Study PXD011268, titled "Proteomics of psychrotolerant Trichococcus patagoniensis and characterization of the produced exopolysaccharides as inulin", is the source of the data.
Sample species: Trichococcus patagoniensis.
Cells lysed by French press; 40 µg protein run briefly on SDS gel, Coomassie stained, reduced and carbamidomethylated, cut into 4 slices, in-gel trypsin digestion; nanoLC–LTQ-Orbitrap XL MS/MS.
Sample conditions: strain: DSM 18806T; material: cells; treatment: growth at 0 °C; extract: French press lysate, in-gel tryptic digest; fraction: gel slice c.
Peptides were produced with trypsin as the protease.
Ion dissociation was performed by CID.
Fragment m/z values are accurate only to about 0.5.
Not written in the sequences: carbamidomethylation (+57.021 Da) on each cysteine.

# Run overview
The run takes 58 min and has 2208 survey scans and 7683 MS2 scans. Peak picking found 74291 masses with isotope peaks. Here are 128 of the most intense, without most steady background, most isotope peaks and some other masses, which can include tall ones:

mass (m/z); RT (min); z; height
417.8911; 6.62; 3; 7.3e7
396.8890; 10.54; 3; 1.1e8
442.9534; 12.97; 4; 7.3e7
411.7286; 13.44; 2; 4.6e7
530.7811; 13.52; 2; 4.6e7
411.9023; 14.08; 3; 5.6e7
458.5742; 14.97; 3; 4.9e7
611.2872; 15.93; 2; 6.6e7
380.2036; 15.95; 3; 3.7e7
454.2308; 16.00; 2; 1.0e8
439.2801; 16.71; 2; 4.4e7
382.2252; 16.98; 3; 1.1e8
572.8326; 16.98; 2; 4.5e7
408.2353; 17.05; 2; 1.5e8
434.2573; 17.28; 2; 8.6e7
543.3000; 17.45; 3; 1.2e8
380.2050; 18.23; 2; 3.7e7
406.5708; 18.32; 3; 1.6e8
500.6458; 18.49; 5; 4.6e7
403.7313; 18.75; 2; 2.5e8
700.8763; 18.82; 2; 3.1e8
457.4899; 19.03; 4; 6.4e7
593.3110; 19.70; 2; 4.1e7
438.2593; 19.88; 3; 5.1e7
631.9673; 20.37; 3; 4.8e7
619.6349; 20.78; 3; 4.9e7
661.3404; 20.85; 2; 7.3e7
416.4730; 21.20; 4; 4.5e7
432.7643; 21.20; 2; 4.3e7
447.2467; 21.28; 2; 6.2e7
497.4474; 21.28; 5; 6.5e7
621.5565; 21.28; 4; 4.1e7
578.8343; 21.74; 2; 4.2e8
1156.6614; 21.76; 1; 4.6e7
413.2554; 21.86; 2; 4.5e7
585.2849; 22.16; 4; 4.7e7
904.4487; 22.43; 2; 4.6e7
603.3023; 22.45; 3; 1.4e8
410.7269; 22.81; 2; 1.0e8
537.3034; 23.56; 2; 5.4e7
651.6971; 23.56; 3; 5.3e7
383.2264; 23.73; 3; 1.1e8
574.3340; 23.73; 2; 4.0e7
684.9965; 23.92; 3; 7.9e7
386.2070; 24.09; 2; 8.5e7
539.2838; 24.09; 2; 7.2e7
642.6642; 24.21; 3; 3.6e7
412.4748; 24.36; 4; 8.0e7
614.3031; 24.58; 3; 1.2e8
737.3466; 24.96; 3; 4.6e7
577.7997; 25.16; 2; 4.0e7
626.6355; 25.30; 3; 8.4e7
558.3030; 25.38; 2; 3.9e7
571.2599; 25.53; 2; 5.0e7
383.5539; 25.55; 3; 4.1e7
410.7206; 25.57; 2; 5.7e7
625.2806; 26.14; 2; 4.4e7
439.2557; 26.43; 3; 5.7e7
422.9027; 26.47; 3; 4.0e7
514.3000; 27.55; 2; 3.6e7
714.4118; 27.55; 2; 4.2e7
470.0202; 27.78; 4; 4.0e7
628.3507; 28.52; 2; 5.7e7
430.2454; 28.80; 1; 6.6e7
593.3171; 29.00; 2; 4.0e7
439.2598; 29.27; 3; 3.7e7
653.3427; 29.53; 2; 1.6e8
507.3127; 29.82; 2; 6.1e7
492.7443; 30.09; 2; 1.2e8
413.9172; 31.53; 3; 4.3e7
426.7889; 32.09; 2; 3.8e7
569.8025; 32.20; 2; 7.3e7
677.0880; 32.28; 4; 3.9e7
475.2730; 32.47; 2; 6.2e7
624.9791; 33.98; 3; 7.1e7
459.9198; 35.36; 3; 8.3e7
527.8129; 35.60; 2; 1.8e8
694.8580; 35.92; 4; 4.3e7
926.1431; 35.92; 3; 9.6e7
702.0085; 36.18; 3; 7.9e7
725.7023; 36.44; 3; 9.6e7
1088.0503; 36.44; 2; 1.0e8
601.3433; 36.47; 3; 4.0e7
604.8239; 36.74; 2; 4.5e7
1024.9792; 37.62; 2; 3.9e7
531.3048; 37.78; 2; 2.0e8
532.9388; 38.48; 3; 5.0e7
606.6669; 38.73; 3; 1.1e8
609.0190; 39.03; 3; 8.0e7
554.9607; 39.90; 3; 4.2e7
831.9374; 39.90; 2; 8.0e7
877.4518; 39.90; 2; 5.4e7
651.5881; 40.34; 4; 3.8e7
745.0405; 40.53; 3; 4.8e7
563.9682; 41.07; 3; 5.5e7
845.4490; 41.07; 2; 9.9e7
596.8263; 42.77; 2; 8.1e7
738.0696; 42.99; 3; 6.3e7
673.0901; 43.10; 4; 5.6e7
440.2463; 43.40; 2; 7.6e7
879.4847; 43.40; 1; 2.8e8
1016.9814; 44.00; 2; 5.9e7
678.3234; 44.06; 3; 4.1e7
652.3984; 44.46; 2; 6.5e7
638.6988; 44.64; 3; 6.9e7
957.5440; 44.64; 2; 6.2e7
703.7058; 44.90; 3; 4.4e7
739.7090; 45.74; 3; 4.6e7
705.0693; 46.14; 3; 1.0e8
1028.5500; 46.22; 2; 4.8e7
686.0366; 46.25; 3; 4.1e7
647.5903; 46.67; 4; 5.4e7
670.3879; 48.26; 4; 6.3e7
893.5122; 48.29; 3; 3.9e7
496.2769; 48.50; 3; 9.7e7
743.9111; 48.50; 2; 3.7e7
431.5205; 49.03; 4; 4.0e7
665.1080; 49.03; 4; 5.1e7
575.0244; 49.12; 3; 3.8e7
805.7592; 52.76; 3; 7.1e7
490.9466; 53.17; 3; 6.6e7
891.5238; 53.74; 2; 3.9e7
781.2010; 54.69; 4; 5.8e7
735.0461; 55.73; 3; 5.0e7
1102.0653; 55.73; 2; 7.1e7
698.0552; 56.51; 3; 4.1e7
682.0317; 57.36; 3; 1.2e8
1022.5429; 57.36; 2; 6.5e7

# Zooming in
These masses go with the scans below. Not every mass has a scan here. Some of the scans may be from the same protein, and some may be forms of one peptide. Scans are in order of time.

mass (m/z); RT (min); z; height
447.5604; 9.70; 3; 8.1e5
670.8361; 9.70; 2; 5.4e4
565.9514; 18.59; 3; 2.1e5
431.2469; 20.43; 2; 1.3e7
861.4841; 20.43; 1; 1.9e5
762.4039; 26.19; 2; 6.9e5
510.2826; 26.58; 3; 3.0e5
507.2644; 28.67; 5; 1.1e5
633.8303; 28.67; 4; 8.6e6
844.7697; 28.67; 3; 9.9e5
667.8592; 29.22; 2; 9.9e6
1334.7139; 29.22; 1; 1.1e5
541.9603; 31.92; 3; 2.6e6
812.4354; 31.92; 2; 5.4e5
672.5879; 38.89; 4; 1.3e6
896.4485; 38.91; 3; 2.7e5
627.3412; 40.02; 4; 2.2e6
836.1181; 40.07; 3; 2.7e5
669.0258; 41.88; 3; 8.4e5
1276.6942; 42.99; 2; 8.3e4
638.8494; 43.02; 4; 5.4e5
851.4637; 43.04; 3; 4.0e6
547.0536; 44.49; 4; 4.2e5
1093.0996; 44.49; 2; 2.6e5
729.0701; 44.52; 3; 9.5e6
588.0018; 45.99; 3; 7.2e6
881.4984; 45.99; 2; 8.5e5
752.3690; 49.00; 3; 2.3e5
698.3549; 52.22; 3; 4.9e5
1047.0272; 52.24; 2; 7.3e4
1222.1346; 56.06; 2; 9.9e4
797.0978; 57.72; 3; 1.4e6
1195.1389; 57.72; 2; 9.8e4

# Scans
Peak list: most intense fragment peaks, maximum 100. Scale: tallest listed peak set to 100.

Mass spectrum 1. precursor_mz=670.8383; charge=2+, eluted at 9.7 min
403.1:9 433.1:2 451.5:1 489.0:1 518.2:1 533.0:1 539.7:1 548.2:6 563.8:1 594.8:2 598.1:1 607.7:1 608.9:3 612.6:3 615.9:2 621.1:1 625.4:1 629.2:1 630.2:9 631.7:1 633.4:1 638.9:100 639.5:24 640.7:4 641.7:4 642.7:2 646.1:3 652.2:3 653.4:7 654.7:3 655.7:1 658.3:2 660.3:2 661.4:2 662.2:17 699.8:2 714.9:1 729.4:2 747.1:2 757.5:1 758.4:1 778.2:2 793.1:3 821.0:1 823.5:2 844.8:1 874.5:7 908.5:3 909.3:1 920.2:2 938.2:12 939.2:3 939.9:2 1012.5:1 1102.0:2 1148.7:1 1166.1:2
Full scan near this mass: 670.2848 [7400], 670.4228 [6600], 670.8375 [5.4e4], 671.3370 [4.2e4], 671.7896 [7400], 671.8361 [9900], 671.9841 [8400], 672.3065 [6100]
Putative peptide: YLRDM(ox)KDVER [high]
Source protein: Aldehyde-alcohol dehydrogenase (C8U37_1337, A0A2T5I843)
Peak assignments: y3 at 403.1 | b4 at 548.2 | y5 at 646.1 | y6 at 793.1 | b7 at 938.2 | b7 isotope at 939.2

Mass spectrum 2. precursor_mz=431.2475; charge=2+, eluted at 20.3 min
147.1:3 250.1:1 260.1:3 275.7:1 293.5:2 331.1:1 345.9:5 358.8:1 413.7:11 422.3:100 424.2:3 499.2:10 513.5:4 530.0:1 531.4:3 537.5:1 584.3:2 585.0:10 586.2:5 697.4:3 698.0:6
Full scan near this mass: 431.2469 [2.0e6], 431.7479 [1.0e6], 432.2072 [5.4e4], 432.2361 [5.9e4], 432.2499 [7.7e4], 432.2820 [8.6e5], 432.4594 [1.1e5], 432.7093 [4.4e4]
Putative peptide: QFSPAAIK [high]
Source protein: Aspartate-semialdehyde dehydrogenase (asd, A0A2T5IRF1)
Peak assignments: y1 at 147.1 | y2 at 260.1 | y6^2 at 293.5 | y3 at 331.1 | b3-NH3 at 345.9 | prec-H2O^2 at 422.3 | y5 at 499.2 | b5 at 531.4 | b6-NH3 at 585.0 | b7-H2O at 697.4

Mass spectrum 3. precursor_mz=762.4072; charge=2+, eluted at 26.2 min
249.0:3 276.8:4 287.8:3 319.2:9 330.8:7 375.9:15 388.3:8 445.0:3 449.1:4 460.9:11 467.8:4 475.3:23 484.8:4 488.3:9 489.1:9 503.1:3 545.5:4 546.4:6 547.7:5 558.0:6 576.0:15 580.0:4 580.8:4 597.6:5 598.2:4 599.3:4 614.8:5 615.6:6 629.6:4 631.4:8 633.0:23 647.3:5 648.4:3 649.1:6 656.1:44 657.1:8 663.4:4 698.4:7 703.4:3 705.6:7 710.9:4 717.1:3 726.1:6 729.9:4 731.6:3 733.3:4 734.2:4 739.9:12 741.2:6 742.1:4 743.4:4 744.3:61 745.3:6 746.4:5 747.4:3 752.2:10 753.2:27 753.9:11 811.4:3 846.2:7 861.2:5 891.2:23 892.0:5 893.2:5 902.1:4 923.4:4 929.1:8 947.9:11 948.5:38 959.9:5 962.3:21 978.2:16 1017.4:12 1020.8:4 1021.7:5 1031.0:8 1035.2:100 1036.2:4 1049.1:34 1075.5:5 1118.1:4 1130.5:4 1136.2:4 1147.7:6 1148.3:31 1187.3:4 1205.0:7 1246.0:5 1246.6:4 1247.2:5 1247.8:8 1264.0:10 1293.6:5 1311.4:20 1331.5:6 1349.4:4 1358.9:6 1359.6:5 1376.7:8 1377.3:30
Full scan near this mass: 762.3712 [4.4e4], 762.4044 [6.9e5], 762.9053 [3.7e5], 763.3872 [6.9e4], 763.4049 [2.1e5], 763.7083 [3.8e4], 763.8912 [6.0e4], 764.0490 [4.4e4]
Putative peptide: VLYISGEESASQIK [high]
Source protein: DNA repair protein RadA (radA, A0A2T5IJI1)
Peak assignments: b3 at 375.9 | y4 at 475.3 | b4 at 489.1 | b5-H2O at 558.0 | b5 at 576.0 | y6 or b6 at 633.0 | y12^2 at 656.1 | b7-H2O at 744.3 | b7-H2O isotope at 745.3 | prec-H2O^2 at 753.2 | y8 or b8 at 891.2 | y9 at 948.5 | b9 at 978.2 | y10 at 1035.2 | y10 isotope at 1036.2 | b10 at 1049.1 | b11 at 1136.2 | y11 at 1148.3 | y12 at 1311.4 | b13 at 1377.3

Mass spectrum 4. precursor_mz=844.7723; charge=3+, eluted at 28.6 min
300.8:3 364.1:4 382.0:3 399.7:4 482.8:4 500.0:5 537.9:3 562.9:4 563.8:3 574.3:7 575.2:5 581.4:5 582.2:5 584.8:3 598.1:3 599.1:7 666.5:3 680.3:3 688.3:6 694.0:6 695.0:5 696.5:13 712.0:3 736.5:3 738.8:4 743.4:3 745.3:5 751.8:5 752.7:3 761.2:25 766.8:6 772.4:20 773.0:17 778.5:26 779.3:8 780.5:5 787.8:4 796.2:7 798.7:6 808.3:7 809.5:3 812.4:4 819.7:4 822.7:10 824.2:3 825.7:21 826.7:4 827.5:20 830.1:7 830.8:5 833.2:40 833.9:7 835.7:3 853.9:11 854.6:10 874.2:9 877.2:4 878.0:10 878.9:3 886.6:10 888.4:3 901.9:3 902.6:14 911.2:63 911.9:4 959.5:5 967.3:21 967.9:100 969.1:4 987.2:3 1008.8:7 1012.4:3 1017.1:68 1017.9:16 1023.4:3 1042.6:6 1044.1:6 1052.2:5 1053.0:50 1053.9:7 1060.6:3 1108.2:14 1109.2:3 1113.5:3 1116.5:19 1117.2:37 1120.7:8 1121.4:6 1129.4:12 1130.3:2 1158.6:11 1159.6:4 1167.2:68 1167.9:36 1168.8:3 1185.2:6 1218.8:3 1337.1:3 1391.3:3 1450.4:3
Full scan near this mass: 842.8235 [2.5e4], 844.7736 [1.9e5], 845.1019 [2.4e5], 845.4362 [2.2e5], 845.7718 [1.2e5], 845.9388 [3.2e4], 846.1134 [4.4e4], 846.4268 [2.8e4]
Putative peptide: AQTQAVLNGEEPVAHILPCGGDKK [high]
Source protein: Aspartate-semialdehyde dehydrogenase (asd, A0A2T5IRF1)
Peak assignments: y13^2 at 696.5 | y7-H2O at 743.4 | y14^2 or y7 at 761.2 | y22^3 at 778.5 | y15^2 at 825.7 | b16^2 at 830.1 | y16^2 at 853.9 | y8 at 874.2 | b17^2 at 886.6 | y17^2 at 911.2 | y18^2 at 967.9 | b10 at 1012.4 | y19^2 at 1017.1 | y20^2 at 1053.0 | y21^2 at 1116.5 | b22^2 at 1129.4 | y22-NH3^2 or y22-H2O^2 at 1158.6 | y22^2 at 1167.2

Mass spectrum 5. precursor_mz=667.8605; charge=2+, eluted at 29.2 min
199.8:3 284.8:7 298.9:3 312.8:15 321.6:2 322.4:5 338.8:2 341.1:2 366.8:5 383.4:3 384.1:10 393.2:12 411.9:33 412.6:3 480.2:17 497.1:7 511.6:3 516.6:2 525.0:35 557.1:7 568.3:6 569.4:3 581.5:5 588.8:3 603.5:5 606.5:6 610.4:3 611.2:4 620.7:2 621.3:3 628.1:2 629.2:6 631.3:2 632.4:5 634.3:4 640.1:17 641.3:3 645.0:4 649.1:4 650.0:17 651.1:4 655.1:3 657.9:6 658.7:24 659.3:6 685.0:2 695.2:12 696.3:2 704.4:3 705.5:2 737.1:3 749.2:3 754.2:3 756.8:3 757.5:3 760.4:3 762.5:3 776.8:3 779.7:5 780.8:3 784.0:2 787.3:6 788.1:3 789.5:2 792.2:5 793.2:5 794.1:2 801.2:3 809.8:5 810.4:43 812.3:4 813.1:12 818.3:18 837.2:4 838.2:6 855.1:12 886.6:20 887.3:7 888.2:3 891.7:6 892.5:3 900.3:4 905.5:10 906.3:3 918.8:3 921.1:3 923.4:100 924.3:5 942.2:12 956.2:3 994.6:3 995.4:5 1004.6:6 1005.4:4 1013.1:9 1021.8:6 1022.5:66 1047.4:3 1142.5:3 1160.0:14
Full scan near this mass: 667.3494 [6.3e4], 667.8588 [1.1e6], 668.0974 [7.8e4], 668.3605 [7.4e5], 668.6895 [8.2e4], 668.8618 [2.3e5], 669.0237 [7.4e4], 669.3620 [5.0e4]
Putative peptide: AGAIVIDNTSAFR [high]
Source protein: Aspartate-semialdehyde dehydrogenase (asd, A0A2T5IRF1)
Peak assignments: b3 at 199.8 | b4 at 312.8 | a5 at 384.1 | y3 at 393.2 | b5 at 411.9 | y4 at 480.2 | b6 at 525.0 | b7 at 640.1 | b7 isotope at 641.3 | prec-H2O^2 at 658.7 | y6 at 695.2 | y6 isotope at 696.3 | b8-NH3 at 737.1 | b8 at 754.2 | y7-H2O at 792.2 | y7 at 810.4 | b9-H2O at 837.2 | b9-NH3 at 838.2 | b9 at 855.1 | y8 at 923.4 | b10 at 942.2 | b11-H2O at 995.4 | b11 at 1013.1 | y9 at 1022.5

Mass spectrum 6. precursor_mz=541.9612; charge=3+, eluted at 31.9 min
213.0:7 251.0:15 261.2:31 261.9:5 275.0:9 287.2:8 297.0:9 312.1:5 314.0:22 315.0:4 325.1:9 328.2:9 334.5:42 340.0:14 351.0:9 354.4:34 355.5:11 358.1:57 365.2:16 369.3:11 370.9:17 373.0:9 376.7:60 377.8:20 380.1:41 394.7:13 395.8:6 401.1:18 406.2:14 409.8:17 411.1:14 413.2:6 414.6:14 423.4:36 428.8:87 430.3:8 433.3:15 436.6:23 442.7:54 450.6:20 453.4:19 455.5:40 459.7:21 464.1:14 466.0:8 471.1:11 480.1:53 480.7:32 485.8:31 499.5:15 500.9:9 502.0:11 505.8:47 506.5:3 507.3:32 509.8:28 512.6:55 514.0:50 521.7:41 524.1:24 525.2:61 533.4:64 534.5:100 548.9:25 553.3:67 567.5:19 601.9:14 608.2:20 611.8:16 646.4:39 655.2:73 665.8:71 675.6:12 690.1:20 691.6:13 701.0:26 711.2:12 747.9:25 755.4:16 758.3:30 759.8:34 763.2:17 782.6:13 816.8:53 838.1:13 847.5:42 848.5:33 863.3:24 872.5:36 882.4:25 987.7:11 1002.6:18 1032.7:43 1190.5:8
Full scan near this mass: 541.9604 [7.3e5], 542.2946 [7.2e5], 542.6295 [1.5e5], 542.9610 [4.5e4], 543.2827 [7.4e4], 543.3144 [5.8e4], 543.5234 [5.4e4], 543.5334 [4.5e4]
Putative peptide: TDKTEALLSYVQAGK [high]
Source protein: S-adenosylmethionine synthase (metK, A0A2T5IKM0)
Peak assignments: y7^2 at 376.7 | y8^2 at 433.3 | b9^2 at 480.7 | b11^2 at 611.8 | b6 at 646.4 | b12^2 at 675.6 | b13^2 at 711.2 | b7 at 759.8 | b8 at 872.5

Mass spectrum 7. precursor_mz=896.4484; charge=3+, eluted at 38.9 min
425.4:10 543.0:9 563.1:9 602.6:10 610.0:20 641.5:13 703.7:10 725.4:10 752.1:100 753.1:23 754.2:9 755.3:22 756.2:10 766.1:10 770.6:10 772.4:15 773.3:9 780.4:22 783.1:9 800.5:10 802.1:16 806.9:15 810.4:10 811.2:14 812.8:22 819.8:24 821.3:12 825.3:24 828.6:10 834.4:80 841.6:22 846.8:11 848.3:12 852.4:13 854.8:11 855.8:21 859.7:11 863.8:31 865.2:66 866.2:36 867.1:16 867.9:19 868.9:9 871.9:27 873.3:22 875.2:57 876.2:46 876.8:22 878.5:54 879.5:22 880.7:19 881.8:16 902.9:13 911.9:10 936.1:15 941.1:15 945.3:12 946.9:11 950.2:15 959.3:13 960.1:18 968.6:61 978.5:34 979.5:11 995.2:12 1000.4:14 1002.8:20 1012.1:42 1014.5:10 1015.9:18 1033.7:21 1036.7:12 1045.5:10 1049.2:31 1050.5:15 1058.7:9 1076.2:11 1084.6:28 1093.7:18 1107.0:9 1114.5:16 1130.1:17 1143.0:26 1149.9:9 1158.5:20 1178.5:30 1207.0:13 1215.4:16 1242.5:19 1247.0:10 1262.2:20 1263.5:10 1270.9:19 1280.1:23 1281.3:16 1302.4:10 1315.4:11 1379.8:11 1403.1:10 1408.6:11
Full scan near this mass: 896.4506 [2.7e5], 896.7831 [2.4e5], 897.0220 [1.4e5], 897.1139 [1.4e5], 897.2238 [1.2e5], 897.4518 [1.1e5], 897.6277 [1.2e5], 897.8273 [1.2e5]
Putative peptide: ADADFTWEKTDKTEALLSYVQAGK [high]
Source protein: S-adenosylmethionine synthase (metK, A0A2T5IKM0)
Peak assignments: y7 at 752.1 | y7 isotope at 753.1 | b13^2 at 755.3 | b14^2 at 819.8 | y22^3 at 834.4 | y8 at 865.2 | y8 isotope at 866.2 | b16^2 at 911.9 | b8 at 936.1 | b17^2 at 968.6 | y9 at 978.5 | y9 isotope at 979.5 | b18^2 at 1012.1 | y18^2 at 1033.7 | y10 at 1049.2 | b20^2 at 1143.0 | y11 at 1178.5 | y21^2 at 1215.4 | b23^2 at 1270.9 | b12 at 1408.6

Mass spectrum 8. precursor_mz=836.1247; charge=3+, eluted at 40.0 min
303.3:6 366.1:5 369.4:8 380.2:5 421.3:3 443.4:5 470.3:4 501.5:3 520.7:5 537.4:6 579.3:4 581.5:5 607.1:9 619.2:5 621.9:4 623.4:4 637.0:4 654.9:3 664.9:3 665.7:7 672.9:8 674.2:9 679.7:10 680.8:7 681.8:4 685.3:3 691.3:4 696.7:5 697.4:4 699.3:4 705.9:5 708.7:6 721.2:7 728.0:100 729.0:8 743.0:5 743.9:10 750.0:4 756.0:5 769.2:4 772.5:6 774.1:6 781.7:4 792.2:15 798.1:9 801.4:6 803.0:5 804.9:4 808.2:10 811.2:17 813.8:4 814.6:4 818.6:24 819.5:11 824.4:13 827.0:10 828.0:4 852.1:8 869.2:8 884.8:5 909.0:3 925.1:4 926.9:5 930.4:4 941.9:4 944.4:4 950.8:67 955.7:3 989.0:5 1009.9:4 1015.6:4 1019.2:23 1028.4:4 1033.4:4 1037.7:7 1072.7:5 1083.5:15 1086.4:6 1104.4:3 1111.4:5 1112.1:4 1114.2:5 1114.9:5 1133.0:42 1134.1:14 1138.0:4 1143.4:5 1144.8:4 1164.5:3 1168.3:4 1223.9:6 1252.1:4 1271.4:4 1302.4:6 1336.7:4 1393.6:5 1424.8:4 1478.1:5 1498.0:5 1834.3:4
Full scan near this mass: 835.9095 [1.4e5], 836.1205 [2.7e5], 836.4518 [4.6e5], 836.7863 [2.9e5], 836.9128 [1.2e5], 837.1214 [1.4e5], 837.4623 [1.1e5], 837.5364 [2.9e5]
Putative peptide: IQVEHPVTEMATGIDIVKEQLR [high]
Source protein: Biotin carboxylase (C8U37_10971, A0A2T5IKF4)
Peak assignments: b4 at 470.3 | b5 at 607.1 | y18^3 at 679.7 | b13^2 at 697.4 | y6 at 772.5 | b15^2 at 811.2 | y17^2 at 950.8 | b9-H2O at 1015.6 | y18^2 at 1019.2 | y19^2 at 1083.5 | y20^2 at 1133.0 | b10 at 1164.5 | b12 at 1336.7 | b13 at 1393.6

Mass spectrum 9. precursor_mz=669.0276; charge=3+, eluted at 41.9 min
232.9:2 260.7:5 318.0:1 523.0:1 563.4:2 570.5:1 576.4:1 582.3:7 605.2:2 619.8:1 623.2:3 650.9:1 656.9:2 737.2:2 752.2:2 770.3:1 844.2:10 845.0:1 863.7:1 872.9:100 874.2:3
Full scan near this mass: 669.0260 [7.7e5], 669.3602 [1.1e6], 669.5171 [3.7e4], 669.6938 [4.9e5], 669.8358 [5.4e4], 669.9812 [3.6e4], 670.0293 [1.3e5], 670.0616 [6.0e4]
Putative peptide: FIGPSSTIIDLMGNKANAR [low]
Source protein: Biotin carboxylase (C8U37_10971, A0A2T5IKF4), if the peptide is right
Peak assignments: y16^3 at 563.4 | y17^3 at 582.3 | y16^2 or y8-NH3 at 844.2 | y17^2 at 872.9

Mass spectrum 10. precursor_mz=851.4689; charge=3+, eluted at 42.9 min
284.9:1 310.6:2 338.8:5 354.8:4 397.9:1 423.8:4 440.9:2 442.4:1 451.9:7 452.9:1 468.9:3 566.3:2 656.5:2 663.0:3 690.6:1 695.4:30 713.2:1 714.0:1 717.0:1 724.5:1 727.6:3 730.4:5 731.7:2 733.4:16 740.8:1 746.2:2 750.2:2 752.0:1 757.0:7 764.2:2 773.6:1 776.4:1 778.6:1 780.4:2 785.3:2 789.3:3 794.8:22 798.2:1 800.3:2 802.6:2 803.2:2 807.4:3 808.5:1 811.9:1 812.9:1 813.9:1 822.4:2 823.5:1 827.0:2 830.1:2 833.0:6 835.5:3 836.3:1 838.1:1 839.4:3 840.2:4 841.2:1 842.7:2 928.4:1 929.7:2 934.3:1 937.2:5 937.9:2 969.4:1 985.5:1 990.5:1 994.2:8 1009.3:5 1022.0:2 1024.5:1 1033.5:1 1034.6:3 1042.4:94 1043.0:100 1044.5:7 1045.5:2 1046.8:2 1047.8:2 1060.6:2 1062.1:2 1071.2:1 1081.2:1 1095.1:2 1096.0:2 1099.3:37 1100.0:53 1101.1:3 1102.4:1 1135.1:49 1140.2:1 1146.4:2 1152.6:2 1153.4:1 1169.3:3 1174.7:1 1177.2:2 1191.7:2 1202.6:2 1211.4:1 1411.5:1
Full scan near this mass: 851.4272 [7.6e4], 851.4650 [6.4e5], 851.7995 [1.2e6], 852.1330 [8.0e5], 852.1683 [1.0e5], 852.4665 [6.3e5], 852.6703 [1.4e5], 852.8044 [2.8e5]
Putative peptide: GLIANPNCSTIQMVVALQPIREK [high]
Source protein: Aspartate-semialdehyde dehydrogenase (asd, A0A2T5IRF1)
Peak assignments: b6 at 566.3 | y18^3 at 695.4 | y19^3 at 733.4 | y21^3 at 794.8 | b8-H2O at 822.4 | b8-H2O isotope at 823.5 | b16^2 at 835.5 | y16^2 at 937.2 | y17^2 at 994.2 | y18^2 at 1043.0 | y19^2 at 1100.0 | y20^2 at 1135.1 | y21^2 at 1191.7

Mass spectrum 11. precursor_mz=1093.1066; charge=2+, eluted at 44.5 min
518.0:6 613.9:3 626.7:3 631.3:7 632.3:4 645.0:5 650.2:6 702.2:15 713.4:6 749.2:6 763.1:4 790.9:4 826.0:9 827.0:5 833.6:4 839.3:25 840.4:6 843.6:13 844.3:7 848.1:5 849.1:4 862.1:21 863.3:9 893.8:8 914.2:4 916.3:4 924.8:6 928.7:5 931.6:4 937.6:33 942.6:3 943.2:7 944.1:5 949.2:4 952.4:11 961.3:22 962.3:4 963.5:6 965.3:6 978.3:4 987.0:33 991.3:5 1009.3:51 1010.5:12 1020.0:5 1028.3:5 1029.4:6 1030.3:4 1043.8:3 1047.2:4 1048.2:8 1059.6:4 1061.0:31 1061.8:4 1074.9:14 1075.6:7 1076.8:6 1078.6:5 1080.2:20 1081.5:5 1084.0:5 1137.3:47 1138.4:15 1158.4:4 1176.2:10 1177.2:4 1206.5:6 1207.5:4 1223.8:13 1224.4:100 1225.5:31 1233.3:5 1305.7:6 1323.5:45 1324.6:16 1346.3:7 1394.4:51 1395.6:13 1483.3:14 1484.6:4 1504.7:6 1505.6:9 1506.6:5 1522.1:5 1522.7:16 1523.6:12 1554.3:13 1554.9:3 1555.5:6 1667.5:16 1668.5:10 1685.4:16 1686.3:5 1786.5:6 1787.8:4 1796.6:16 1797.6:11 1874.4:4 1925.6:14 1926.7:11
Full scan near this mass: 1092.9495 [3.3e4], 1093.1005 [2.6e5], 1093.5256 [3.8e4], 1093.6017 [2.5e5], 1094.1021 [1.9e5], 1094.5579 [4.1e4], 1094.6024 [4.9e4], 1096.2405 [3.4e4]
Putative peptide: VIVSTYQAVSGAGLHALEELK [high]
Source protein: Aspartate-semialdehyde dehydrogenase (asd, A0A2T5IRF1)
Peak assignments: y4 at 518.0 | b6-H2O at 645.0 | y6 at 702.2 | a7 at 763.1 | y7 at 839.3 | y7 isotope at 840.4 | y16^2 at 843.6 | b8 at 862.1 | y17^2 at 893.8 | y18^2 at 937.6 | b9-H2O at 943.2 | y8 at 952.4 | b9 at 961.3 | b9 isotope at 962.3 | y19^2 at 987.0 | y9-H2O at 991.3 | y9 at 1009.3 | y9 isotope at 1010.5 | b10 at 1048.2 | y10 at 1080.2 | prec-H2O^2 at 1084.0 | y11 at 1137.3 | y11 isotope at 1138.4 | b12-H2O at 1158.4 | b12 at 1176.2 | b12 isotope at 1177.2 | y12-H2O at 1206.5 | y12-H2O isotope at 1207.5 | y12 at 1224.4 | y12 isotope at 1225.5 | b13 at 1233.3 | y13 at 1323.5 | y13 isotope at 1324.6 | y14 at 1394.4 | y14 isotope at 1395.6 | b15 at 1483.3 | y15-NH3 at 1505.6 | y15-NH3 isotope at 1506.6 | y15 at 1522.7 | y15 isotope at 1523.6 | b17 or y16-H2O at 1667.5 | y16 at 1685.4 | y16 isotope at 1686.3 | b18 at 1796.6 | b18 isotope at 1797.6 | b19 at 1925.6 | b19 isotope at 1926.7

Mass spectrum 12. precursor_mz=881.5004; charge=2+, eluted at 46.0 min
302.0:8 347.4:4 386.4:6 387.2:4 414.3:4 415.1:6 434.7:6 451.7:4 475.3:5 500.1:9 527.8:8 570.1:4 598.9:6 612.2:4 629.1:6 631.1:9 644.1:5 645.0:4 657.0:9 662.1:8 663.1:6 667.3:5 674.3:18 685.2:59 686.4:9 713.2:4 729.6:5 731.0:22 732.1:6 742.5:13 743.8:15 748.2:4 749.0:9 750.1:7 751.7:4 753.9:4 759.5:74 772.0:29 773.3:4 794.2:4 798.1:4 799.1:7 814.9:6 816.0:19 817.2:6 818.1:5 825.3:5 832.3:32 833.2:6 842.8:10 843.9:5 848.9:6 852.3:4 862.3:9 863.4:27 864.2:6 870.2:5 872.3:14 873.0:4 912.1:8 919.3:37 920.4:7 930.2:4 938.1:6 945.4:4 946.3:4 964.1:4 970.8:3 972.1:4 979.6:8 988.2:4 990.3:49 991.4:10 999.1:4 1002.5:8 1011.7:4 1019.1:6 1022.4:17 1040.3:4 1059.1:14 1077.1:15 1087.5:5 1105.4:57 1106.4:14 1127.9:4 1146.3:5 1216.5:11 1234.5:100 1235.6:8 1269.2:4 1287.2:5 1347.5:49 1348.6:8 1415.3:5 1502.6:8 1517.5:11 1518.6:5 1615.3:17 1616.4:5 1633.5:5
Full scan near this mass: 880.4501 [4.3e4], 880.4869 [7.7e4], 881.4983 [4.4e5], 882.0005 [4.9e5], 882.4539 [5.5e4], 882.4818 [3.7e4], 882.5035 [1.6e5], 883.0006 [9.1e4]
Putative peptide: MLGLLEDASFPIKSLK [high]
Source protein: Aspartate-semialdehyde dehydrogenase (asd, A0A2T5IRF1)
Peak assignments: b3 at 302.0 | b4 at 415.1 | a5 at 500.1 | a6 at 629.1 | b6 at 657.0 | y6-H2O at 667.3 | y12^2 at 674.3 | y6 at 685.2 | y6 isotope at 686.4 | y13^2 at 731.0 | y14^2 at 759.5 | b7 at 772.0 | y15^2 at 816.0 | b8-H2O at 825.3 | y7 at 832.3 | y7 isotope at 833.2 | prec-H2O^2 at 872.3 | b9-H2O at 912.1 | y8 at 919.3 | y8 isotope at 920.4 | b9 at 930.2 | y9 at 990.3 | y9 isotope at 991.4 | y10 at 1105.4 | y10 isotope at 1106.4 | a11 at 1146.3 | y11-H2O at 1216.5 | y11 at 1234.5 | y11 isotope at 1235.6 | y12 at 1347.5 | y12 isotope at 1348.6 | b14 at 1502.6

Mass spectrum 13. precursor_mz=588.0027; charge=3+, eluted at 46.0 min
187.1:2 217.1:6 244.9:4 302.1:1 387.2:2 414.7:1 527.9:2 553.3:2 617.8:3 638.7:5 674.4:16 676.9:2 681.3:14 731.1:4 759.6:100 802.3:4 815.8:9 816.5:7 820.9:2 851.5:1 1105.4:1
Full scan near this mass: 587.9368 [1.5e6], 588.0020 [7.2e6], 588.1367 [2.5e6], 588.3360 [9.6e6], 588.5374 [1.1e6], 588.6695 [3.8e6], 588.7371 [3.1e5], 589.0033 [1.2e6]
Same neutral mass as scan 12, at another charge and at about the same time. Shared peaks include scan 12's y10, y12^2, y13^2, y14^2 and y15^2.
Putative peptide: MLGLLEDASFPIKSLK [fairly high]
Source protein: Aspartate-semialdehyde dehydrogenase (asd, A0A2T5IRF1)
Peak assignments: a2 at 217.1 | b2 at 244.9 | y11^2 at 617.8 | y12^2 at 674.4 | y13^2 at 731.1 | y14^2 at 759.6 | y15^2 at 815.8 | y10 at 1105.4

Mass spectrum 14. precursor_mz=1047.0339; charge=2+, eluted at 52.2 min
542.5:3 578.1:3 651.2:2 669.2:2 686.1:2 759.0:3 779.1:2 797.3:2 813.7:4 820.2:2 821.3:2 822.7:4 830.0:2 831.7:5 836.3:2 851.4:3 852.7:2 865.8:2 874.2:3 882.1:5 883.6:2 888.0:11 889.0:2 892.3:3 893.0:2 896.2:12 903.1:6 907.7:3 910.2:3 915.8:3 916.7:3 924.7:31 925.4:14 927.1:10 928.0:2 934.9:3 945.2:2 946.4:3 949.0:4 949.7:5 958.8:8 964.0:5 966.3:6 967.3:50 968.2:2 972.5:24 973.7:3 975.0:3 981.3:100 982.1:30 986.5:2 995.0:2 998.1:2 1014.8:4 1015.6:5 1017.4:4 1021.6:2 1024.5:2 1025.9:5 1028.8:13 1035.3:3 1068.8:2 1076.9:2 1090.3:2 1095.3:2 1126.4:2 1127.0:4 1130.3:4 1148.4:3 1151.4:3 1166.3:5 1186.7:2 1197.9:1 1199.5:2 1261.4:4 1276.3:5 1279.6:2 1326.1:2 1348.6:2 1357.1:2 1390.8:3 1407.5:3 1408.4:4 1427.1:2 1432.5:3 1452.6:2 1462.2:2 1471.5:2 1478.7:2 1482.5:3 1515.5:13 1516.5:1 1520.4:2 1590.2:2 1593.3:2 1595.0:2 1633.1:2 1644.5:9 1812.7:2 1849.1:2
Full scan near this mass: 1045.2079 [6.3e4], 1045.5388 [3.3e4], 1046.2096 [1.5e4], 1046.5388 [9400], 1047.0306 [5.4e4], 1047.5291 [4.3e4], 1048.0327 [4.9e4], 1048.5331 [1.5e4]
Putative peptide: GAAWNSVQIAEKM(ox)IEM(ox)GLL [high]
Source protein: Aspartate-semialdehyde dehydrogenase (asd, A0A2T5IRF1)
Peak assignments: y5 at 578.1 | b7 at 686.1 | b16^2 at 896.2 | b9-NH3 at 910.2 | b17^2 at 924.7 | y8 at 966.3 | b18-H2O^2 at 972.5 | b18^2 or b10-NH3 at 981.3 | y9 at 1095.3 | y10-H2O at 1148.4 | y10 at 1166.3 | y11-H2O at 1261.4 | y12 at 1407.5 | b14 at 1515.5 | b14 isotope at 1516.5 | b15 at 1644.5

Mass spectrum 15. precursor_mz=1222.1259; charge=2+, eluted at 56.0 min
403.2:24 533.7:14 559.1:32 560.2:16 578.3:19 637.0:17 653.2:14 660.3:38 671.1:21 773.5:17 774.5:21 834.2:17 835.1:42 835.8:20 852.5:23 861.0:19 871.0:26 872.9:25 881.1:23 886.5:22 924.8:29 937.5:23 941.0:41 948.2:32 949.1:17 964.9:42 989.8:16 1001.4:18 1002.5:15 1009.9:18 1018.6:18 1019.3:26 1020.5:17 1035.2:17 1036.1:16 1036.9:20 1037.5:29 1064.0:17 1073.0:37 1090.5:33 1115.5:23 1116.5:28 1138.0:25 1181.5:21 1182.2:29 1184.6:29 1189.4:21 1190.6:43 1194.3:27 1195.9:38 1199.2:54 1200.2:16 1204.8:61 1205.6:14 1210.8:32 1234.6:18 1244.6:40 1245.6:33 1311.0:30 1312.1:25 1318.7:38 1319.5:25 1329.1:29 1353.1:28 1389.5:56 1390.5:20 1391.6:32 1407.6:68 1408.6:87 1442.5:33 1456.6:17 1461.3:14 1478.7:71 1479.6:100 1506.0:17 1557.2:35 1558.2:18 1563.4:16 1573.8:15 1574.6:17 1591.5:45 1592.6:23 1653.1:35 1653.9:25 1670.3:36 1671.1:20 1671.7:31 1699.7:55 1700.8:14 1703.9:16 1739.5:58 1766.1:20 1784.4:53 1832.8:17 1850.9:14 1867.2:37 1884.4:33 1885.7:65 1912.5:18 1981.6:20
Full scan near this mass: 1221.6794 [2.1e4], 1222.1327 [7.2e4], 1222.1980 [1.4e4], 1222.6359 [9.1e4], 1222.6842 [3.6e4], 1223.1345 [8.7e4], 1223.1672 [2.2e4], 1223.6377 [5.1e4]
Putative peptide: SIVYNQFIAYENDILTGVVER [fairly high]
Source protein: Transcription termination/antitermination protein NusA (nusA, A0A2T5IK92)
Peak assignments: y3 at 403.2 | y5 at 559.1 | y6 at 660.3 | y7 at 773.5 | b7-H2O at 834.2 | b7 at 852.5 | y8 at 886.5 | a8 at 937.5 | y9 at 1001.4 | y9 isotope at 1002.5 | b9-H2O at 1018.6 | b9-NH3 at 1019.3 | y10 at 1115.5 | b10-H2O at 1181.5 | y11 at 1244.6 | y11 isotope at 1245.6 | y12 at 1407.6 | b12 at 1442.5 | y13 at 1478.7 | y14 at 1591.5 | y14 isotope at 1592.6 | y16 at 1867.2

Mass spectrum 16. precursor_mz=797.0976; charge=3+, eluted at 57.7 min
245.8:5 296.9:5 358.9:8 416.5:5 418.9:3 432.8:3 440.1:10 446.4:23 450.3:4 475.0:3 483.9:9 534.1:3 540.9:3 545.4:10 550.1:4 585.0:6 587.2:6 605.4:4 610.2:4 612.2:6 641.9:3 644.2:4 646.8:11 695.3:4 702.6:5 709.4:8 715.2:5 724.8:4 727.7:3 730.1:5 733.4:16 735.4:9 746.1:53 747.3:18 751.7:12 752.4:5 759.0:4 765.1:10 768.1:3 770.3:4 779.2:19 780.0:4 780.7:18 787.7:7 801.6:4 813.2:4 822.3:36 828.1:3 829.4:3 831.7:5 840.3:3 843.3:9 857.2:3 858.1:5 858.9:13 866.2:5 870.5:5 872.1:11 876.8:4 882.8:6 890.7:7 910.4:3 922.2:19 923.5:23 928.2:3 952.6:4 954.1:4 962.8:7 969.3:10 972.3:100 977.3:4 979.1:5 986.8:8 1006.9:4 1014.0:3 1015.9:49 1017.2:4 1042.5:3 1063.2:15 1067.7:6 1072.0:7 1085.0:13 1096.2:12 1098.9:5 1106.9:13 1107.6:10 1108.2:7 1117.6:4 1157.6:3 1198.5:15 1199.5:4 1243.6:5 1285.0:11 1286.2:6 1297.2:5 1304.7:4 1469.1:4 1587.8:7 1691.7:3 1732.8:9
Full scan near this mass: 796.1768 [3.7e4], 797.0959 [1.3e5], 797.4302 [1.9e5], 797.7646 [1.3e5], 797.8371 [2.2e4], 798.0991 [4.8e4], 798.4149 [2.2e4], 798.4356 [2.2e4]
Putative peptide: LFEQEVPEIFDGVVEIVSIAR [high]
Source protein: Transcription termination/antitermination protein NusA (nusA, A0A2T5IK92)
Peak assignments: y3 at 358.9 | y4 at 446.4 | y5 at 545.4 | y13^2 at 709.4 | b6 at 746.1 | b13^2 at 752.4 | y14-H2O^2 at 765.1 | y7-NH3 at 770.3 | y15^2 at 822.3 | b7 at 843.3 | y16^2 at 872.1 | b16^2 at 923.5 | b8 or b17^2 at 972.3 | b18^2 at 1015.9 | y10 at 1042.5 | y11 at 1157.6 | y12 at 1304.7

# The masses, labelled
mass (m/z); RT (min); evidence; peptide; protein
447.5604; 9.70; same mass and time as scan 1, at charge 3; YLRDM(ox)KDVER; Aldehyde-alcohol dehydrogenase (A0A2T5I843)
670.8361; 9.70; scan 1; YLRDM(ox)KDVER; Aldehyde-alcohol dehydrogenase (A0A2T5I843)
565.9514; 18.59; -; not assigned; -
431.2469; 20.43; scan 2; QFSPAAIK; asd
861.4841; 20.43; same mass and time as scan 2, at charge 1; QFSPAAIK; asd
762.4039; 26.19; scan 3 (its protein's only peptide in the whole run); VLYISGEESASQIK; radA (rests on one peptide)
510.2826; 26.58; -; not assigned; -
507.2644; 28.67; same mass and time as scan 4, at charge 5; AQTQAVLNGEEPVAHILPCGGDKK; asd
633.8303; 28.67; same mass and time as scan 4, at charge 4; AQTQAVLNGEEPVAHILPCGGDKK; asd
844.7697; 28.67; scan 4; AQTQAVLNGEEPVAHILPCGGDKK; asd
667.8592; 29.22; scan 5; AGAIVIDNTSAFR; asd
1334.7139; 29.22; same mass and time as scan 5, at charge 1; AGAIVIDNTSAFR; asd
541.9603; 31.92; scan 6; TDKTEALLSYVQAGK; metK
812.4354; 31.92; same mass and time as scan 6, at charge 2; TDKTEALLSYVQAGK; metK
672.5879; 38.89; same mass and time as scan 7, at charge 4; ADADFTWEKTDKTEALLSYVQAGK; metK
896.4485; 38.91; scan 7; ADADFTWEKTDKTEALLSYVQAGK; metK
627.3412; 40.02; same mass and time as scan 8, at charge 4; IQVEHPVTEMATGIDIVKEQLR; Biotin carboxylase (A0A2T5IKF4)
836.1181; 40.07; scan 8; IQVEHPVTEMATGIDIVKEQLR; Biotin carboxylase (A0A2T5IKF4)
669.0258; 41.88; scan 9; FIGPSSTIIDLMGNKANAR (uncertain); Biotin carboxylase (A0A2T5IKF4), if the peptide is right
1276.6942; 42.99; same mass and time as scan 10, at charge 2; GLIANPNCSTIQMVVALQPIREK; asd
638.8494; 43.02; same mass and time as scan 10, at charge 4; GLIANPNCSTIQMVVALQPIREK; asd
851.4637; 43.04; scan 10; GLIANPNCSTIQMVVALQPIREK; asd
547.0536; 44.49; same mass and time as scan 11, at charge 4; VIVSTYQAVSGAGLHALEELK; asd
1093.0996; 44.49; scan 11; VIVSTYQAVSGAGLHALEELK; asd
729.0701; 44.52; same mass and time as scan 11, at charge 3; VIVSTYQAVSGAGLHALEELK; asd
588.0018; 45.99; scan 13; MLGLLEDASFPIKSLK; asd
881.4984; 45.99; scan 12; MLGLLEDASFPIKSLK; asd
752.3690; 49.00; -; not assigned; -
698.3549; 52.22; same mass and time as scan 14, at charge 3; GAAWNSVQIAEKM(ox)IEM(ox)GLL; asd
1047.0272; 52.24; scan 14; GAAWNSVQIAEKM(ox)IEM(ox)GLL; asd
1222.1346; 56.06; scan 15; SIVYNQFIAYENDILTGVVER; nusA
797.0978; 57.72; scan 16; LFEQEVPEIFDGVVEIVSIAR; nusA
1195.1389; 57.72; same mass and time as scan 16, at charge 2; LFEQEVPEIFDGVVEIVSIAR; nusA

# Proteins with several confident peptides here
- Scans 2, 4, 5, 10, 11, 12, 13 and 14: 7 peptides of Aspartate-semialdehyde dehydrogenase (asd, A0A2T5IRF1). These scans cover residues 20-35, 81-101, 123-145, 151-195 and 328-346 of its 346 residues.
- Scans 6 and 7: 2 peptides of S-adenosylmethionine synthase (metK, A0A2T5IKM0). These scans cover residues 375-398 of its 398 residues.
- Scans 15 and 16: 2 peptides of Transcription termination/antitermination protein NusA (nusA, A0A2T5IK92). These scans cover residues 124-144 and 207-227 of its 433 residues.